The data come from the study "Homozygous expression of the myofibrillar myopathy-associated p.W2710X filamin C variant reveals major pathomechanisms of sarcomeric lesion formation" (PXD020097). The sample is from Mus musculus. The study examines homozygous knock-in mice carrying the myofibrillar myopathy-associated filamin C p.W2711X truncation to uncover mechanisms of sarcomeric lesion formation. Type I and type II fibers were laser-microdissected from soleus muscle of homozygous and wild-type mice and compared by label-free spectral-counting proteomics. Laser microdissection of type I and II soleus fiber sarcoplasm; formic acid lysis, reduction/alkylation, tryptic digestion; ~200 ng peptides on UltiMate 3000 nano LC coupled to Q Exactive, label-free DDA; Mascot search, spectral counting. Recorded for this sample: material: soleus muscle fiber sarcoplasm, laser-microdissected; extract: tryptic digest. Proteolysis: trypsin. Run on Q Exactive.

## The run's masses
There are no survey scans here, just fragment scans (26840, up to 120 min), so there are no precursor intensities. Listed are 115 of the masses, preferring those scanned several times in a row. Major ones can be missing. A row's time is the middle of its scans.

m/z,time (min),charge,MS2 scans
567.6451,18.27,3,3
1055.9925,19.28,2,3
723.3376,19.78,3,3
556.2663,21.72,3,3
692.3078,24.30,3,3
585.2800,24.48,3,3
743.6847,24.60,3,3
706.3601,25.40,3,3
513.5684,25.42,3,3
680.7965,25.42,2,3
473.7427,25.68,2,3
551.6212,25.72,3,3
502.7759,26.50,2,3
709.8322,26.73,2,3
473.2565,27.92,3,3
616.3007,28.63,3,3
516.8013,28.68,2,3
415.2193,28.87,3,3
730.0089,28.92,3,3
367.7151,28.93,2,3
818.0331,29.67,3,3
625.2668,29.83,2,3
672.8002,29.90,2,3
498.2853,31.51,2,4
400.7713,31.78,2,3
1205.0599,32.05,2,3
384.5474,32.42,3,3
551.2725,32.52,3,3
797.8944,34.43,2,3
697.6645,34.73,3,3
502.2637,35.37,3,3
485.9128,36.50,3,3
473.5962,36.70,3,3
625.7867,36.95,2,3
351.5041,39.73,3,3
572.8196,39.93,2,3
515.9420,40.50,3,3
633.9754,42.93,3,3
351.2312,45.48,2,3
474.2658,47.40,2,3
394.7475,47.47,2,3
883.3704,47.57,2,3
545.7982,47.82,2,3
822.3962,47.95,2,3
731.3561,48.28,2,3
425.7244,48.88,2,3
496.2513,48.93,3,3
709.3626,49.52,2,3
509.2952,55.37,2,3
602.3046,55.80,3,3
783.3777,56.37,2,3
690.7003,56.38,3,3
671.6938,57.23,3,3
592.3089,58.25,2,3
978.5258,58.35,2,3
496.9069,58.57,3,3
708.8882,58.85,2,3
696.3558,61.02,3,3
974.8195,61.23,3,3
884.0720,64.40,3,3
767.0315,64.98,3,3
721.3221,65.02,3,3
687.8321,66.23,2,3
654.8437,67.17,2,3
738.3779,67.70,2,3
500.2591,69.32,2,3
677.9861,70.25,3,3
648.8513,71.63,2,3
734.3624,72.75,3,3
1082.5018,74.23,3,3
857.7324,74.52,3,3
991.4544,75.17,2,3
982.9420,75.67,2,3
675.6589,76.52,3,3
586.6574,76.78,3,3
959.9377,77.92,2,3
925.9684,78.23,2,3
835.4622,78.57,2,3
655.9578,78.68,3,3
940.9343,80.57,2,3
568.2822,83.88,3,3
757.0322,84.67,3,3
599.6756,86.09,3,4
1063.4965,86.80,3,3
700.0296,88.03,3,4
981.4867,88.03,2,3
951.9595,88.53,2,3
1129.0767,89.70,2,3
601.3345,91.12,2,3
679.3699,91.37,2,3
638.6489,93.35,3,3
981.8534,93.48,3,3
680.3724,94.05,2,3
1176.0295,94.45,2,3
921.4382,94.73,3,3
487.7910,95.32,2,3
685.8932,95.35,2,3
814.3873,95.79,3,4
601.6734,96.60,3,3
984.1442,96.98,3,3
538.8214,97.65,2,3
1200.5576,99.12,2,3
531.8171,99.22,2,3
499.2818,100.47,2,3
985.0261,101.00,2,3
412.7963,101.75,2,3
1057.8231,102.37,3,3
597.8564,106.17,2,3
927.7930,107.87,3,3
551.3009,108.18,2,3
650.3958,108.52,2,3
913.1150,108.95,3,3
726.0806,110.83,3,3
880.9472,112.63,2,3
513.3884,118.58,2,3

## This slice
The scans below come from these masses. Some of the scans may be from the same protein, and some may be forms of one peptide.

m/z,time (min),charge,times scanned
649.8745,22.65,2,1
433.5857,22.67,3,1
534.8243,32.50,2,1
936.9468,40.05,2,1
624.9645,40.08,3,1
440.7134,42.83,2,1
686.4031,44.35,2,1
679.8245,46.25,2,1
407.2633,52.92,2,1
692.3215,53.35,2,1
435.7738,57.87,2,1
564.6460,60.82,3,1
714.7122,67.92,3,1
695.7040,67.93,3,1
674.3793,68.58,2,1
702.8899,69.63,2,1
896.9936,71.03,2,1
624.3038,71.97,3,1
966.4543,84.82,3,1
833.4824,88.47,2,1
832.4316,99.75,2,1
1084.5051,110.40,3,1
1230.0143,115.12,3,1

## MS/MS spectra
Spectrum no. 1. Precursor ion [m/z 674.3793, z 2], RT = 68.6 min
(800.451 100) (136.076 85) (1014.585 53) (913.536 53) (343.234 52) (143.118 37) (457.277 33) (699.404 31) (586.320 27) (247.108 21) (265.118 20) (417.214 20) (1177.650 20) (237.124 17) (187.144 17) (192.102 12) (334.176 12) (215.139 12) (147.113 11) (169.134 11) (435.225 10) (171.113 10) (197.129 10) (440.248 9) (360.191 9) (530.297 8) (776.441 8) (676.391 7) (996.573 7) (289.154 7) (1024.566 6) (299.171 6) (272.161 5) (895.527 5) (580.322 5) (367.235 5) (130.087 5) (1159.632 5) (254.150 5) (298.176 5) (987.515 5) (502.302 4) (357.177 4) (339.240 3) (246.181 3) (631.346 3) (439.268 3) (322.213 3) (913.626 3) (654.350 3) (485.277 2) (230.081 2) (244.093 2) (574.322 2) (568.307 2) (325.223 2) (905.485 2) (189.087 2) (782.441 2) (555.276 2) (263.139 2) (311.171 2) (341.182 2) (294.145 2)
Peak identities: 147.113 = y1, 246.181 = y2, 343.234 = y3, 457.277 = y4, 586.320 = y5, 699.404 = y6, 800.451 = y7, 913.536 = y8, 1014.585 = y9, 1177.650 = y10, 171.113 = b2, 334.176 = b3, 435.225 = b4, 130.087 = y1-NH3, 325.223 = y3-H2O, 439.268 = y4-H2O, 440.248 = y4-NH3, 568.307 = y5-H2O, 782.441 = y7-H2O, 895.527 = y8-H2O, 996.573 = y9-H2O, 1159.632 = y10-H2O, 580.322 = y10-H2O^2+, 417.214 = b4-H2O, 530.297 = b5-H2O, 631.346 = b6-H2O, 987.515 = b9-H2O, 143.118 = a2, 169.134 = int PV-CO, 187.144 = int TL-CO, 197.129 = int PV, 215.139 = int TL, 237.124 = int YT-CO, 244.093 = int EN, 247.108 = int YT-H2O, 265.118 = int YT, 311.171 = int NPV, 357.177 = int LEN, 136.076 = immonium Y
Candidate: GIYTLTLENPVK
Probability: 0.99

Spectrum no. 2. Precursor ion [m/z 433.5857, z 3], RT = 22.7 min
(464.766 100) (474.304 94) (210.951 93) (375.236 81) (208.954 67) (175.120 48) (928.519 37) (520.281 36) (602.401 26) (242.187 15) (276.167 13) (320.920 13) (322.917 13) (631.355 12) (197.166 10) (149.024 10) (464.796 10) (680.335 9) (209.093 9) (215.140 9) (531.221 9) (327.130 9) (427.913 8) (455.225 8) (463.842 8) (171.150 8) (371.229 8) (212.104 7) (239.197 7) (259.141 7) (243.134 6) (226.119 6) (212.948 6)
Peak identities: 175.120 = y1, 276.167 = y2, 375.236 = y3, 474.304 = y4, 602.401 = y5, 928.519 = y8, 464.766 = y8^2+, 242.187 = b2, 371.229 = b3, 259.141 = y2-NH3, 520.281 = y9-H2O^2+, 427.913 = precursor-NH3^3+, 212.104 = int PN, 215.140 = int LE-CO, 243.134 = int LE, 327.130 = int PND, 455.225 = int PNDK
Candidate: KLEPNDKVVTR
Probability: 0.99

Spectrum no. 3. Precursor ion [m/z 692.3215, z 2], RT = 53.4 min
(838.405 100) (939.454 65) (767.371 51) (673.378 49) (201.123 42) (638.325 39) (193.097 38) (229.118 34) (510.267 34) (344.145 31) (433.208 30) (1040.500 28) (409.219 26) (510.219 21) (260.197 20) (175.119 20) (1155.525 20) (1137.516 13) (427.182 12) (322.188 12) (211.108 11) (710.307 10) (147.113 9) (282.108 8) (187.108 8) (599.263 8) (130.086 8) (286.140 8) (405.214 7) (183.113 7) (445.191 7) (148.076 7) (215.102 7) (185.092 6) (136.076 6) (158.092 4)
Peak identities: 175.119 = y1, 322.188 = y2, 409.219 = y3, 510.267 = y4, 638.325 = y5, 767.371 = y6, 838.405 = y7, 939.454 = y8, 1040.500 = y9, 1155.525 = y10, 229.118 = b2, 344.145 = b3, 445.191 = b4, 158.092 = y1-NH3, 1137.516 = y10-H2O, 211.108 = b2-H2O, 427.182 = b4-H2O, 599.263 = b6-H2O, 201.123 = a2, 187.108 = int VD-CO, 215.102 = int VD
Candidate: [+27.9949]-TVDTTAEQTSFR
Probability: 0.80
Lower-ranked matches: T[+27.9949]VDTTAEQTSFR, probability 0.10
These differ only in where the modification sits.

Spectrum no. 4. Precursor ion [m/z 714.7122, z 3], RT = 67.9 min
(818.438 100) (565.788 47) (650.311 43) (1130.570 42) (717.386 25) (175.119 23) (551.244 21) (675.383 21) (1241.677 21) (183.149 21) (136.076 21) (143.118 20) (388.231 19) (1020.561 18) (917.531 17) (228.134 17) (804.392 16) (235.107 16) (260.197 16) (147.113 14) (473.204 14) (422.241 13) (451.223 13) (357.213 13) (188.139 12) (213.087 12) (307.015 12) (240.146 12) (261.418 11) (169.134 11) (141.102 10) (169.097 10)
Peak identities: 175.119 = y1, 388.231 = y3, 717.386 = y6, 818.438 = y7, 1241.677 = y11, 551.244 = b4, 650.311 = b5, 804.392 = b7, 451.223 = b8^2+, 228.134 = int LN, 422.241 = int PPLN, 136.076 = immonium Y
Candidate: [+57.0215]-SKYDVPGPPLNVTITDVNR
Probability: 0.35

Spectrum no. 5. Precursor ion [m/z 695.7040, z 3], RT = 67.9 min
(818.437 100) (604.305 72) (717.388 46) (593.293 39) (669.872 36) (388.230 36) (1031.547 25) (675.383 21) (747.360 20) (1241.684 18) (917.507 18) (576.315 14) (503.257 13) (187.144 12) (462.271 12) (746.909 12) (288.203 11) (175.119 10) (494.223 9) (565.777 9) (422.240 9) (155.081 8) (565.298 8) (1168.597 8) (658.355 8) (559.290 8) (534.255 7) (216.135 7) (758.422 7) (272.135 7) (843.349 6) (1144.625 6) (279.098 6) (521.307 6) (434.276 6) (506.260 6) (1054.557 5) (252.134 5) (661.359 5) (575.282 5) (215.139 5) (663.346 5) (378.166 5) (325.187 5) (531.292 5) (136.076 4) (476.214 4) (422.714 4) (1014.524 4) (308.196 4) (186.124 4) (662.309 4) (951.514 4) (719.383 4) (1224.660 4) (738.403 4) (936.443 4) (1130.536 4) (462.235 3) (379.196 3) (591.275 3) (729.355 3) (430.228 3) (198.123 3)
Peak identities: 175.119 = y1, 388.230 = y3, 503.257 = y4, 252.134 = y4^2+, 604.305 = y5, 717.388 = y6, 818.437 = y7, 917.507 = y8, 1031.547 = y9, 1144.625 = y10, 1241.684 = y11, 669.872 = y12^2+, 746.909 = y14^2+, 216.135 = b2, 379.196 = b3, 494.223 = b4, 593.293 = b5, 747.360 = b7, 422.714 = b8^2+, 1054.557 = b10, 1168.597 = b11, 272.135 = y2-NH3, 1014.524 = y9-NH3, 1224.660 = y11-NH3, 661.359 = y12-NH3^2+, 738.403 = y14-NH3^2+, 198.123 = b2-H2O, 476.214 = b4-H2O, 575.282 = b5-H2O, 729.355 = b7-H2O, 462.235 = b9-H2O^2+, 565.298 = a5, 155.081 = int PG, 187.144 = int TI-CO, 215.139 = int TI, 279.098 = int YD, 308.196 = int PPL, 325.187 = int PLN, 378.166 = int YDV, 422.240 = int PPLN, 462.271 = int PGPPL, 506.260 = int KYDV, 521.307 = int PPLNV, 576.315 = int PGPPLN, 136.076 = immonium Y
Candidate: SKYDVPGPPLNVTITDVNR
Probability: 0.99

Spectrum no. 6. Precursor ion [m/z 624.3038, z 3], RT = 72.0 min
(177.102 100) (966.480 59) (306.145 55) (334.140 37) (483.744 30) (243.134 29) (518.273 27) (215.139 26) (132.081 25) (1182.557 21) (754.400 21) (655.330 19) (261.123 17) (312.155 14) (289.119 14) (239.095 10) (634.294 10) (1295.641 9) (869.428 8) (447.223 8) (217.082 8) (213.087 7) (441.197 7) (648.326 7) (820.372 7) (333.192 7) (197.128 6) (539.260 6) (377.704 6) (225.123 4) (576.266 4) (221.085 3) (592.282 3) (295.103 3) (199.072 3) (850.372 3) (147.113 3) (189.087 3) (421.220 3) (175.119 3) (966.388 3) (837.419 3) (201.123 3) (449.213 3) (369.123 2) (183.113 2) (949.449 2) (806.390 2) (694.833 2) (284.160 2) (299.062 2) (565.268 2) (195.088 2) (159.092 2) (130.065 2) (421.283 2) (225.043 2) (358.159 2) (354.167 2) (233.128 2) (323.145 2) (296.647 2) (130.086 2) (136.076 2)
Peak identities: 147.113 = y1, 333.192 = y2, 518.273 = y4, 655.330 = y5, 754.400 = y6, 377.704 = y6^2+, 869.428 = y7, 966.480 = y8, 483.744 = y8^2+, 1182.557 = y10, 1295.641 = y11, 648.326 = y11^2+, 334.140 = b2, 447.223 = b3, 576.266 = b4, 130.086 = y1-NH3, 949.449 = y8-NH3, 539.260 = y9-H2O^2+, 177.102 = a1, 306.145 = a2, 183.113 = int LS-H2O, 189.087 = int SE-CO, 195.088 = int HG, 199.072 = int SE-H2O, 201.123 = int LS, 213.087 = int PD, 215.139 = int EI-CO, 217.082 = int SE, 225.123 = int EI-H2O, 243.134 = int EI, 312.155 = int PDV, 323.145 = int HGQ, 441.197 = int EPDV, 449.213 = int PDVH, 634.294 = int PDVHGQ, 159.092 = immonium W
Candidate: [+57.0215]-FEIELSEPDVHGQWK
Probability: 0.70
Lower-ranked matches: FE[+57.0215]IELSEPDVHGQWK, probability 0.05
These differ only in where the modification sits.

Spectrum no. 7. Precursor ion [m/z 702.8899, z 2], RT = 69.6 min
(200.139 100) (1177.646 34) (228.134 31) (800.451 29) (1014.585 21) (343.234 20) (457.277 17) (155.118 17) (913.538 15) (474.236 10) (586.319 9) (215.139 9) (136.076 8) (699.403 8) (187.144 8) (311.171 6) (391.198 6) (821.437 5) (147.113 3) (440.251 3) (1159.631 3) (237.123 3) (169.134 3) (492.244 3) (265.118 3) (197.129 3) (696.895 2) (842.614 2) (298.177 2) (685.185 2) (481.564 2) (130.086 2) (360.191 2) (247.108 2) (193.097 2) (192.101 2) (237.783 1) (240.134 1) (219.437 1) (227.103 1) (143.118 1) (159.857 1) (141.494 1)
Against scan 1, this peptide measures about 57.02 Da heavier. The peaks in common include that scan's y3, y4, y5, y6, y7, y8, y9 and y10. Moved by the same mass: scan 1's b2 to 228.134, b3 to 391.198, b4 to 492.244.
Peak identities: 147.113 = y1, 343.234 = y3, 457.277 = y4, 586.319 = y5, 699.403 = y6, 800.451 = y7, 913.538 = y8, 1014.585 = y9, 1177.646 = y10, 228.134 = b2, 391.198 = b3, 492.244 = b4, 130.086 = y1-NH3, 440.251 = y4-NH3, 1159.631 = y10-H2O, 474.236 = b4-H2O, 200.139 = a2, 169.134 = int PV-CO, 187.144 = int TL-CO, 197.129 = int PV, 215.139 = int TL, 237.123 = int YT-CO, 247.108 = int YT-H2O, 265.118 = int YT, 311.171 = int NPV, 136.076 = immonium Y
Candidate: [+57.0215]-GIYTLTLENPVK
Probability: 0.65

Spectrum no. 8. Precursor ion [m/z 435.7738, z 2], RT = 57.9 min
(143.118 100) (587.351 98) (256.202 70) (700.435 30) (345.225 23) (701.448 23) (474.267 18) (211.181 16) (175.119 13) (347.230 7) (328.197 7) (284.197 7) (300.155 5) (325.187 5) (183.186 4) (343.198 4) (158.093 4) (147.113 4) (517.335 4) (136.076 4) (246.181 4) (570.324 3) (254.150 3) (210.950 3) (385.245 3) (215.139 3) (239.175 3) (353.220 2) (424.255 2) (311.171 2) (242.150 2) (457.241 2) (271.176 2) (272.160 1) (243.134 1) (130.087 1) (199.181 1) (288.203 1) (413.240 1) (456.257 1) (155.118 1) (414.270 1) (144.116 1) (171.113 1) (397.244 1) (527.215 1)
Peak identities: 175.119 = y1, 288.203 = y2, 345.225 = y3, 474.267 = y4, 587.351 = y5, 700.435 = y6, 171.113 = b1, 284.197 = b2, 158.093 = y1-NH3, 271.176 = y2-NH3, 328.197 = y3-NH3, 456.257 = y4-H2O, 457.241 = y4-NH3, 570.324 = y5-NH3, 143.118 = a1, 256.202 = a2, 215.139 = int IE-CO, 243.134 = int IE, 300.155 = int IEG, 413.240 = int IIEG
Candidate: [+57.0215]-LIIEGIR
Probability: 0.90

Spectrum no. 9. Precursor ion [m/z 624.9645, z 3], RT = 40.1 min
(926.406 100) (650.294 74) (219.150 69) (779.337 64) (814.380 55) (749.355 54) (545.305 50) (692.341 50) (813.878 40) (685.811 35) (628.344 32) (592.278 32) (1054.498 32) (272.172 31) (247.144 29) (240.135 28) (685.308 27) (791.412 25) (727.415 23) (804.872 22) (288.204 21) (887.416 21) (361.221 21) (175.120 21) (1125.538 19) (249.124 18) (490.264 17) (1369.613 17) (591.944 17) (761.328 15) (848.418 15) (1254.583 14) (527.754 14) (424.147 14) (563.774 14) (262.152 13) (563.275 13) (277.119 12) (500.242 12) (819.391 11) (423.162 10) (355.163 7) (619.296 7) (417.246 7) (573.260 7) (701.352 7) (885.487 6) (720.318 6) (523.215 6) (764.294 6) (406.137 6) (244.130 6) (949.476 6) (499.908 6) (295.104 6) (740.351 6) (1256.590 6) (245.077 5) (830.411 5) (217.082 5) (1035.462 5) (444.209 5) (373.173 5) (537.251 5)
Peak identities: 175.120 = y1, 262.152 = y2, 361.221 = y3, 490.264 = y4, 650.294 = y5, 779.337 = y6, 926.406 = y7, 1054.498 = y8, 527.754 = y8^2+, 1125.538 = y9, 563.275 = y9^2+, 1254.583 = y10, 1369.613 = y11, 685.308 = y11^2+, 749.355 = y12^2+, 499.908 = y12^3+, 813.878 = y13^2+, 887.416 = y14^2+, 591.944 = y14^3+, 247.144 = b2, 819.391 = b7, 761.328 = y6-H2O, 740.351 = y12-H2O^2+, 804.872 = y13-H2O^2+, 244.130 = b4-NH3^2+, 219.150 = a2, 619.296 = precursor-NH3^3+, 217.082 = int DE-CO, 245.077 = int DE, 249.124 = int FE-CO, 277.119 = int FE, 355.163 = int EKD-H2O, 373.173 = int EKD, 444.209 = int KDEA, 563.774 = y9^2+ isotope, 592.278 = y14^3+ isotope, 685.811 = y11^2+ isotope, 814.380 = y13^2+ isotope
Candidate: VFEKDEAKFEC[+57.0215]EVSR
Probability: 0.99

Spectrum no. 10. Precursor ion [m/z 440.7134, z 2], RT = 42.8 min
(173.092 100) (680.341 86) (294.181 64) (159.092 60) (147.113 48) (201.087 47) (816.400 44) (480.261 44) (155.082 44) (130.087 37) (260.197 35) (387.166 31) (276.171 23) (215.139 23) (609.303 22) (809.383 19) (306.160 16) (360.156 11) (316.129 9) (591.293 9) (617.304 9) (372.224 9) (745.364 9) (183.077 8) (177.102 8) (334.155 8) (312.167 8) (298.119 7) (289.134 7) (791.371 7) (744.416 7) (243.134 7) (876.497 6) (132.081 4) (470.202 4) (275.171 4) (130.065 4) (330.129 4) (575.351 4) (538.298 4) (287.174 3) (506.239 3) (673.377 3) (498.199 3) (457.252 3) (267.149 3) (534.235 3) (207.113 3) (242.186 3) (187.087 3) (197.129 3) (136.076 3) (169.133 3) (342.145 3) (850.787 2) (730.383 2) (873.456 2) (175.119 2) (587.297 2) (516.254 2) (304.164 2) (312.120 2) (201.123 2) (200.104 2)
Peak identities: 147.113 = y1, 294.181 = y2, 480.261 = y3, 609.303 = y4, 680.341 = y5, 809.383 = y6, 201.087 = b2, 130.087 = y1-NH3, 276.171 = y2-H2O, 591.293 = y4-H2O, 791.371 = y6-H2O, 183.077 = b2-H2O, 173.092 = a2, 298.119 = int EW-H2O, 306.160 = int WF-CO, 312.120 = int EAE-H2O, 316.129 = int EW, 330.129 = int EAE, 334.155 = int WF, 387.166 = int AEW, 534.235 = int AEWF, 159.092 = immonium W
Candidate: AEAEWFK
Probability: 0.99

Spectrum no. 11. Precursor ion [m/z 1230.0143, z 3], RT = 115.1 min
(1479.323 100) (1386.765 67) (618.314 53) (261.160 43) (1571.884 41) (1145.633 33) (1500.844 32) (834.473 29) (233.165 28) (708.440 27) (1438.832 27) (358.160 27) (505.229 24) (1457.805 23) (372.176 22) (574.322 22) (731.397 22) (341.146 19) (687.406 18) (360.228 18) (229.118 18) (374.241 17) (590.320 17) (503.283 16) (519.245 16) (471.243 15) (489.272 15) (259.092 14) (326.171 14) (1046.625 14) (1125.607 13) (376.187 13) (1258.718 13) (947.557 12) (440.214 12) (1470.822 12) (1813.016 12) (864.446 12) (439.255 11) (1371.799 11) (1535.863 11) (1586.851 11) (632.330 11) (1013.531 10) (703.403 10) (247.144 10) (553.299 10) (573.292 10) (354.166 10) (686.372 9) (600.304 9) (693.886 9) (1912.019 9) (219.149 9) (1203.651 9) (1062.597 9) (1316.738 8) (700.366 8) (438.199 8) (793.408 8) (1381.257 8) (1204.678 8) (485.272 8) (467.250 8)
Peak identities: 374.241 = y3, 503.283 = y4, 574.322 = y5, 687.406 = y6, 834.473 = y7, 947.557 = y8, 1046.625 = y9, 1386.765 = y13, 693.886 = y13^2+, 1457.805 = y14, 1586.851 = y15, 1813.016 = y17, 1125.607 = y21^2+, 1203.651 = y22^2+, 1316.738 = y24^2+, 1381.257 = y25^2+, 1479.323 = y27^2+, 261.160 = b2, 360.228 = b3, 489.272 = b4, 618.314 = b5, 731.397 = b6, 1438.832 = b12, 485.272 = y4-H2O, 1470.822 = y27-NH3^2+, 600.304 = b5-H2O, 233.165 = a2, 590.320 = a5, 703.403 = a6, 219.149 = int FV-CO, 229.118 = int VE, 247.144 = int FV, 259.092 = int EE, 326.171 = int PVE, 341.146 = int PQD, 354.166 = int EEI-H2O, 358.160 = int VEE, 372.176 = int EEI, 376.187 = int FVE, 438.199 = int PPQD, 439.255 = int EIPV, 440.214 = int PGADV, 471.243 = int VEEI, 505.229 = int FVEE, 553.299 = int PGADVI, 708.440 = int PVEIIR
Candidate: LFVEEIPVEIIRPPQDILEAPGADVIFLAELNK
Probability: 0.99

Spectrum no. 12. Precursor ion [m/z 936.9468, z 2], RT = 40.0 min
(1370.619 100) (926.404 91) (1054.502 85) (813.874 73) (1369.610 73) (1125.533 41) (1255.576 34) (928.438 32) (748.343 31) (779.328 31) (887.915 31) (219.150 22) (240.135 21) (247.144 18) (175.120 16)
The same neutral mass as scan 9, in a different charge state and at about the same time. Recurring here: that scan's b2, y1, y6, y7, y8, y9, y11 and y13^2+.
Peak identities: 175.120 = y1, 779.328 = y6, 926.404 = y7, 1054.502 = y8, 1125.533 = y9, 1369.610 = y11, 813.874 = y13^2+, 247.144 = b2, 748.343 = b6, 219.150 = a2, 928.438 = precursor-NH3^2+, 1370.619 = y11 isotope
Candidate: VFEKDEAKFEC[+57.0215]EVSR
Probability: 0.99

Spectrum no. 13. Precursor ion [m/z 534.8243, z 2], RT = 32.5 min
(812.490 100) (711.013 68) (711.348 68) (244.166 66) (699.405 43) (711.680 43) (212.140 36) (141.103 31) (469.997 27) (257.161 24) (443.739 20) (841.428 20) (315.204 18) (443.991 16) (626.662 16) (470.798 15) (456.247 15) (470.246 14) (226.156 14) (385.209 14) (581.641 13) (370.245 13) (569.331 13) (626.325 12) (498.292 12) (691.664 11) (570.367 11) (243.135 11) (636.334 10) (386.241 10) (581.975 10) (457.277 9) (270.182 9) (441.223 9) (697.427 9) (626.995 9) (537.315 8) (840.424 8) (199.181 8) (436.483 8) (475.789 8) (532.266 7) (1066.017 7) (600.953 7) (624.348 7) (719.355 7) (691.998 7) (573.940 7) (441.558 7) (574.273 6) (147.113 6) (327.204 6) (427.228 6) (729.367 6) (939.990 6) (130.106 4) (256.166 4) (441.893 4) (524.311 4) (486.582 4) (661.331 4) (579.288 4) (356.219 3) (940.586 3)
Peak identities: 147.113 = y1, 244.166 = y2, 315.204 = y3, 386.241 = y4, 457.277 = y5, 570.367 = y6, 699.405 = y7, 812.490 = y8, 940.586 = y9, 470.798 = y9^2+, 257.161 = b2, 370.245 = b3, 226.156 = y2-H2O, 256.166 = int LAA, 327.204 = int LAAA, 356.219 = int LEL, 385.209 = int ELAA
Candidate: [+57.0215]-AKLELAAAPK
Probability: 0.90

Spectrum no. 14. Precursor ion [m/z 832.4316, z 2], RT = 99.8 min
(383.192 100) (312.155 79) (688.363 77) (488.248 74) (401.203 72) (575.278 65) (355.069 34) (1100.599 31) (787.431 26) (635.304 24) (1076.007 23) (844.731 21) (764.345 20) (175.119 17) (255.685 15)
Peak identities: 175.119 = y1, 488.248 = y4, 575.278 = y5, 688.363 = y6, 787.431 = y7, 1100.599 = y10, 401.203 = b4, 635.304 = b6, 764.345 = b7, 312.155 = b3-H2O, 383.192 = b4-H2O
Candidate: [+27.9949]-TISAYAELVISPSER
Probability: 0.90

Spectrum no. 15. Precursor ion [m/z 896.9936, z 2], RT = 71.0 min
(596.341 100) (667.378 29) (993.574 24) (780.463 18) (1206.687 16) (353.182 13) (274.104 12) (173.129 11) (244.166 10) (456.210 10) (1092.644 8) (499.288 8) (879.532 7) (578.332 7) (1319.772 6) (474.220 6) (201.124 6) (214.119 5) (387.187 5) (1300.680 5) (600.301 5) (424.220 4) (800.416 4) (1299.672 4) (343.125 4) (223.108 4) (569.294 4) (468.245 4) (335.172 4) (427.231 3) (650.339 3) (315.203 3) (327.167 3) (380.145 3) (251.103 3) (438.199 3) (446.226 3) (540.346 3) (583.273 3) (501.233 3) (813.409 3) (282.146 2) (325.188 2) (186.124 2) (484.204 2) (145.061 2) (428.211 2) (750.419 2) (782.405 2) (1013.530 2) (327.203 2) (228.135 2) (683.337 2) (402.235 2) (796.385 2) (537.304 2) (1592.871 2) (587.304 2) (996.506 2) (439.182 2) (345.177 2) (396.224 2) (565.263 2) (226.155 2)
Peak identities: 244.166 = y2, 315.203 = y3, 402.235 = y4, 499.288 = y5, 596.341 = y6, 667.378 = y7, 780.463 = y8, 879.532 = y9, 993.574 = y10, 1092.644 = y11, 1206.687 = y12, 1319.772 = y13, 1592.871 = y16, 201.124 = b2, 345.177 = b4, 474.220 = b5, 587.304 = b6, 800.416 = b8, 1013.530 = b10, 226.155 = y2-H2O, 578.332 = y6-H2O, 327.167 = b4-H2O, 456.210 = b5-H2O, 569.294 = b6-H2O, 683.337 = b7-H2O, 782.405 = b8-H2O, 996.506 = b10-NH3, 173.129 = a2, 446.226 = a5, 145.061 = int SG, 186.124 = int NV-CO, 214.119 = int NV, 228.135 = int IN, 274.104 = int SGE, 282.146 = int PPS, 327.203 = int INV, 353.182 = int APPS, 387.187 = int ISGE, 427.231 = int NVNV
Candidate: SISGEINVNVIAPPSAPK
Probability: 0.99

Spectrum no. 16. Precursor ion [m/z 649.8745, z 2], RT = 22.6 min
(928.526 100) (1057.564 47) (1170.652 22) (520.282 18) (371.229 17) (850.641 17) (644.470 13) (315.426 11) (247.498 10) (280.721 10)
Peak identities: 928.526 = y8, 1057.564 = y9, 1170.652 = y10, 371.229 = b3, 520.282 = y9-H2O^2+
Candidate: KLEPNDKVVTR
Probability: 0.90

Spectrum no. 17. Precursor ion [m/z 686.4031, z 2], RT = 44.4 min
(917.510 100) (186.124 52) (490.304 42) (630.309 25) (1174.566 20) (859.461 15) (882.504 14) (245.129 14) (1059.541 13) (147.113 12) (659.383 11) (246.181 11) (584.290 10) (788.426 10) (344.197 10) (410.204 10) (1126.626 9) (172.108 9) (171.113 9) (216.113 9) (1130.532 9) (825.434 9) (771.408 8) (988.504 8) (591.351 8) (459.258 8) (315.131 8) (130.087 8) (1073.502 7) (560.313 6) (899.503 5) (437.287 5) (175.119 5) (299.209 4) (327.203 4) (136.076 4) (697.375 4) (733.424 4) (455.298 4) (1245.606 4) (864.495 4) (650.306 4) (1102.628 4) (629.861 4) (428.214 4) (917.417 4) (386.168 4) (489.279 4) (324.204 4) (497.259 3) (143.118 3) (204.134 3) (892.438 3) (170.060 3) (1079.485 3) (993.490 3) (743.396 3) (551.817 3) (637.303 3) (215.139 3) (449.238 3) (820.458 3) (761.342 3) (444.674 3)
Peak identities: 147.113 = y1, 246.181 = y2, 490.304 = y4, 591.351 = y5, 733.424 = y7, 820.458 = y8, 917.510 = y9, 459.258 = y9^2+, 1102.628 = y11, 551.817 = y11^2+, 629.861 = y13^2+, 171.113 = b2, 327.203 = b4, 455.298 = b5, 882.504 = b10, 1126.626 = b12, 130.087 = y1-NH3, 899.503 = y9-H2O, 437.287 = b5-H2O, 864.495 = b10-H2O, 143.118 = a2, 299.209 = a4, 186.124 = int GK, 245.129 = int PF, 344.197 = int PFV, 428.214 = int PSAAT
Candidate: IGVGKPSAATPFVK
Probability: 0.99

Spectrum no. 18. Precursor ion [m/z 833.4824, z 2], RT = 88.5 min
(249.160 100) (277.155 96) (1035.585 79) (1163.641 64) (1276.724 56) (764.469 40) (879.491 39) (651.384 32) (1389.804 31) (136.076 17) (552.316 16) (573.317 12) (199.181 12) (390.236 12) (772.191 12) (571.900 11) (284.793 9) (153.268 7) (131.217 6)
Peak identities: 552.316 = y4, 651.384 = y5, 764.469 = y6, 879.491 = y7, 1035.585 = y8, 1163.641 = y9, 1276.724 = y10, 1389.804 = y11, 277.155 = b2, 390.236 = b3, 573.317 = y9-H2O^2+, 249.160 = a2, 136.076 = immonium Y
Candidate: YIILQK[+27.9949]DLVYTLR
Probability: 0.90

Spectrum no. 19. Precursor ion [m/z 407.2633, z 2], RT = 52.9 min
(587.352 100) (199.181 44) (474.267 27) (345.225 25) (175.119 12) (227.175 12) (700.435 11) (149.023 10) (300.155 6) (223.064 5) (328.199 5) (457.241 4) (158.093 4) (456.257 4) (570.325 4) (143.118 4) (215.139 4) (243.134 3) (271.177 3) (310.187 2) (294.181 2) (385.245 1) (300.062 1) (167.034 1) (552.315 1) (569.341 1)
Relative to scan 8, this peptide measures about 57.02 Da lighter. Recurring here: scan 8's y1, y3, y4, y5 and y6. Moved by the same mass: that scan's b2 to 227.175.
Peak identities: 175.119 = y1, 345.225 = y3, 474.267 = y4, 587.352 = y5, 294.181 = y5^2+, 700.435 = y6, 227.175 = b2, 158.093 = y1-NH3, 271.177 = y2-NH3, 328.199 = y3-NH3, 456.257 = y4-H2O, 457.241 = y4-NH3, 569.341 = y5-H2O, 570.325 = y5-NH3, 199.181 = a2, 215.139 = int IE-CO, 243.134 = int IE, 300.155 = int IEG
Candidate: LIIEGIR
Probability: 0.99

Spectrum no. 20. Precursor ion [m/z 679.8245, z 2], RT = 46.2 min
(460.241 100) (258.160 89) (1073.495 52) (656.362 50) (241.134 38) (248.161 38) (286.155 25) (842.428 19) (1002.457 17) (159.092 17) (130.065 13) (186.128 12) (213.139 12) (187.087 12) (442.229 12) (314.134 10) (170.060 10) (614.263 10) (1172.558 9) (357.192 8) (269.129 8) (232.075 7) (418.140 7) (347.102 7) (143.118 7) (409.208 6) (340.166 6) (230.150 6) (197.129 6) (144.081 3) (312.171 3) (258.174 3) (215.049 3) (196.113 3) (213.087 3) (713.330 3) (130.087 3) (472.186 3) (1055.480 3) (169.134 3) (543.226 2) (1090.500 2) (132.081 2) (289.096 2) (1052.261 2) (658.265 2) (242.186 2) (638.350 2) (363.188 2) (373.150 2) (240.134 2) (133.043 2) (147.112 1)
Peak identities: 147.112 = y1, 248.161 = y2, 363.188 = y3, 460.241 = y4, 656.362 = y6, 842.428 = y8, 1002.457 = y9, 1073.495 = y10, 1172.558 = y11, 286.155 = b2, 357.192 = b3, 130.087 = y1-NH3, 230.150 = y2-H2O, 442.229 = y4-H2O, 638.350 = y6-H2O, 1055.480 = y10-H2O, 258.160 = a2, 169.134 = int PV-CO, 197.129 = int PV, 213.087 = int PD, 232.075 = int AC[+57.0215], 289.096 = int AC[+57.0215]G, 314.134 = int PDT, 347.102 = int C[+57.0215]GE, 409.208 = int PVPD, 418.140 = int AC[+57.0215]GE, 133.043 = immonium C(cam), 159.092 = immonium W
Candidate: WVAC[+57.0215]GEPVPDTK
Probability: 0.99

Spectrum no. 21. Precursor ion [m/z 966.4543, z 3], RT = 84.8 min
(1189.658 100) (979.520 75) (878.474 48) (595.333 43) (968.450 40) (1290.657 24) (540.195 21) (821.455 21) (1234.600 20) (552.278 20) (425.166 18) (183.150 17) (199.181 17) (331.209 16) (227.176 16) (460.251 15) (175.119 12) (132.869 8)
Peak identities: 175.119 = y1, 331.209 = y2, 460.251 = y3, 821.455 = y6, 878.474 = y7, 979.520 = y8, 1189.658 = y10, 595.333 = y10^2+, 552.278 = b5, 968.450 = b8, 425.166 = int PPDD, 540.195 = int PPDDD
Candidate: DSVHLTWEPPDDDGGSPLTGYVVEK[+27.9949]R
Probability: 0.40

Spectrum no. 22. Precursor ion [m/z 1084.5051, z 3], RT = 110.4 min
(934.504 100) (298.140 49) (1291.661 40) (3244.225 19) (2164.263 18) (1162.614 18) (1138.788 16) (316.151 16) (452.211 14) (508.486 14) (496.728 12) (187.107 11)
Peak identities: 934.504 = y7, 1162.614 = y9, 1291.661 = y10, 316.151 = b3, 298.140 = b3-H2O, 187.107 = a2
Candidate: DVTVTAGETATFDC[+57.0215]ELSYEDIPVEWYLK
Probability: 0.60

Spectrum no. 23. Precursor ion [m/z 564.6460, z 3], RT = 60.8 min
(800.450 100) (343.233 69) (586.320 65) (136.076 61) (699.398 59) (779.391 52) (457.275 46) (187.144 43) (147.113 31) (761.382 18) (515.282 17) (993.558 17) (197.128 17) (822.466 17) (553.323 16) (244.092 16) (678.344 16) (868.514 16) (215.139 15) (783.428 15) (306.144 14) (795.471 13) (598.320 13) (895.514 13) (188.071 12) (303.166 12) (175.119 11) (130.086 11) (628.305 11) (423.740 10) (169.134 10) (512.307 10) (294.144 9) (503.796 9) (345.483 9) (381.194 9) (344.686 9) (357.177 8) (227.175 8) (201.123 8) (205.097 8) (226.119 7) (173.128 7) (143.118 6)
Relative to scan 1, this peptide measures about 344.17 Da heavier. Recurring here: that scan's y1, y3, y4, y5, y6 and y7. Shifted by that mass: that scan's b2 to 515.282 (b5 here), b3 to 678.344 (b6 here), b4 to 779.391 (b7 here).
Peak identities: 147.113 = y1, 343.233 = y3, 457.275 = y4, 586.320 = y5, 699.398 = y6, 800.450 = y7, 515.282 = b5, 678.344 = b6, 779.391 = b7, 130.086 = y1-NH3, 783.428 = y7-NH3, 895.514 = y8-H2O, 761.382 = b7-H2O, 381.194 = b7-H2O^2+, 169.134 = int PV-CO, 187.144 = int TL-CO, 197.128 = int PV, 215.139 = int TL, 244.092 = int EN, 357.177 = int LEN, 136.076 = immonium Y
Candidate: TDKGIYTLTLENPVK
Probability: 0.99

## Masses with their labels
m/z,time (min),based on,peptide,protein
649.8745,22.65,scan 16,KLEPNDKVVTR,Ttn
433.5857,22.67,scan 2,KLEPNDKVVTR,Ttn
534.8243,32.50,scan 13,[+57.0215]-AKLELAAAPK,Ttn
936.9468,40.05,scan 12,VFEKDEAKFEC[+57.0215]EVSR,Ttn
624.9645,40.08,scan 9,VFEKDEAKFEC[+57.0215]EVSR,Ttn
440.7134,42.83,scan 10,AEAEWFK,Ttn
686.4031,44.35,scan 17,IGVGKPSAATPFVK,Ttn
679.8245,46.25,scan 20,WVAC[+57.0215]GEPVPDTK,Ttn
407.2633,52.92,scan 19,LIIEGIR,Ttn (or a close relative)
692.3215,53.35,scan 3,[+27.9949]-TVDTTAEQTSFR (site uncertain),Ttn
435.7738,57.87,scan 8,[+57.0215]-LIIEGIR,Ttn (or a close relative)
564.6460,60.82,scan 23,TDKGIYTLTLENPVK,Ttn
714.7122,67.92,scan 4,[+57.0215]-SKYDVPGPPLNVTITDVNR (only a guess),"Ttn, if the peptide is right"
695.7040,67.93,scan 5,SKYDVPGPPLNVTITDVNR,Ttn
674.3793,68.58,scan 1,GIYTLTLENPVK,Ttn
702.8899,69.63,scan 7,[+57.0215]-GIYTLTLENPVK (uncertain),"Ttn, if the peptide is right"
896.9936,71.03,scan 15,SISGEINVNVIAPPSAPK,Ttn
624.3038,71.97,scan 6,[+57.0215]-FEIELSEPDVHGQWK (uncertain),"Ttn, if the peptide is right"
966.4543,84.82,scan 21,DSVHLTWEPPDDDGGSPLTGYVVEK[+27.9949]R (only a guess),"Ttn, if the peptide is right"
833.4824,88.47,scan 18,YIILQK[+27.9949]DLVYTLR,Ttn
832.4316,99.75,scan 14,[+27.9949]-TISAYAELVISPSER,Ttn
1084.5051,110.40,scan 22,DVTVTAGETATFDC[+57.0215]ELSYEDIPVEWYLK (uncertain),"Ttn, if the peptide is right"
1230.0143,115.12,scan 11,LFVEEIPVEIIRPPQDILEAPGADVIFLAELNK,Ttn

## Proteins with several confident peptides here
- Scans 1, 2, 3, 5, 8, 9, 10, 11, 12, 13, 14, 15, 16, 17, 18, 19, 20 and 23: 15 peptides of Titin (Ttn, A2ASS6). These scans cover residues 13640-13654, 13711-13717, 14023-14033, 14474-14486, 14694-14726, 14781-14790, 14818-14824, 14833-14844, 14975-14993, 15060-15073, 15234-15281 and 15423-15434 of its 35213 residues. 1 of the peptides could also come from a close relative. Scans 4, 6, 7, 21 and 22 may belong here too.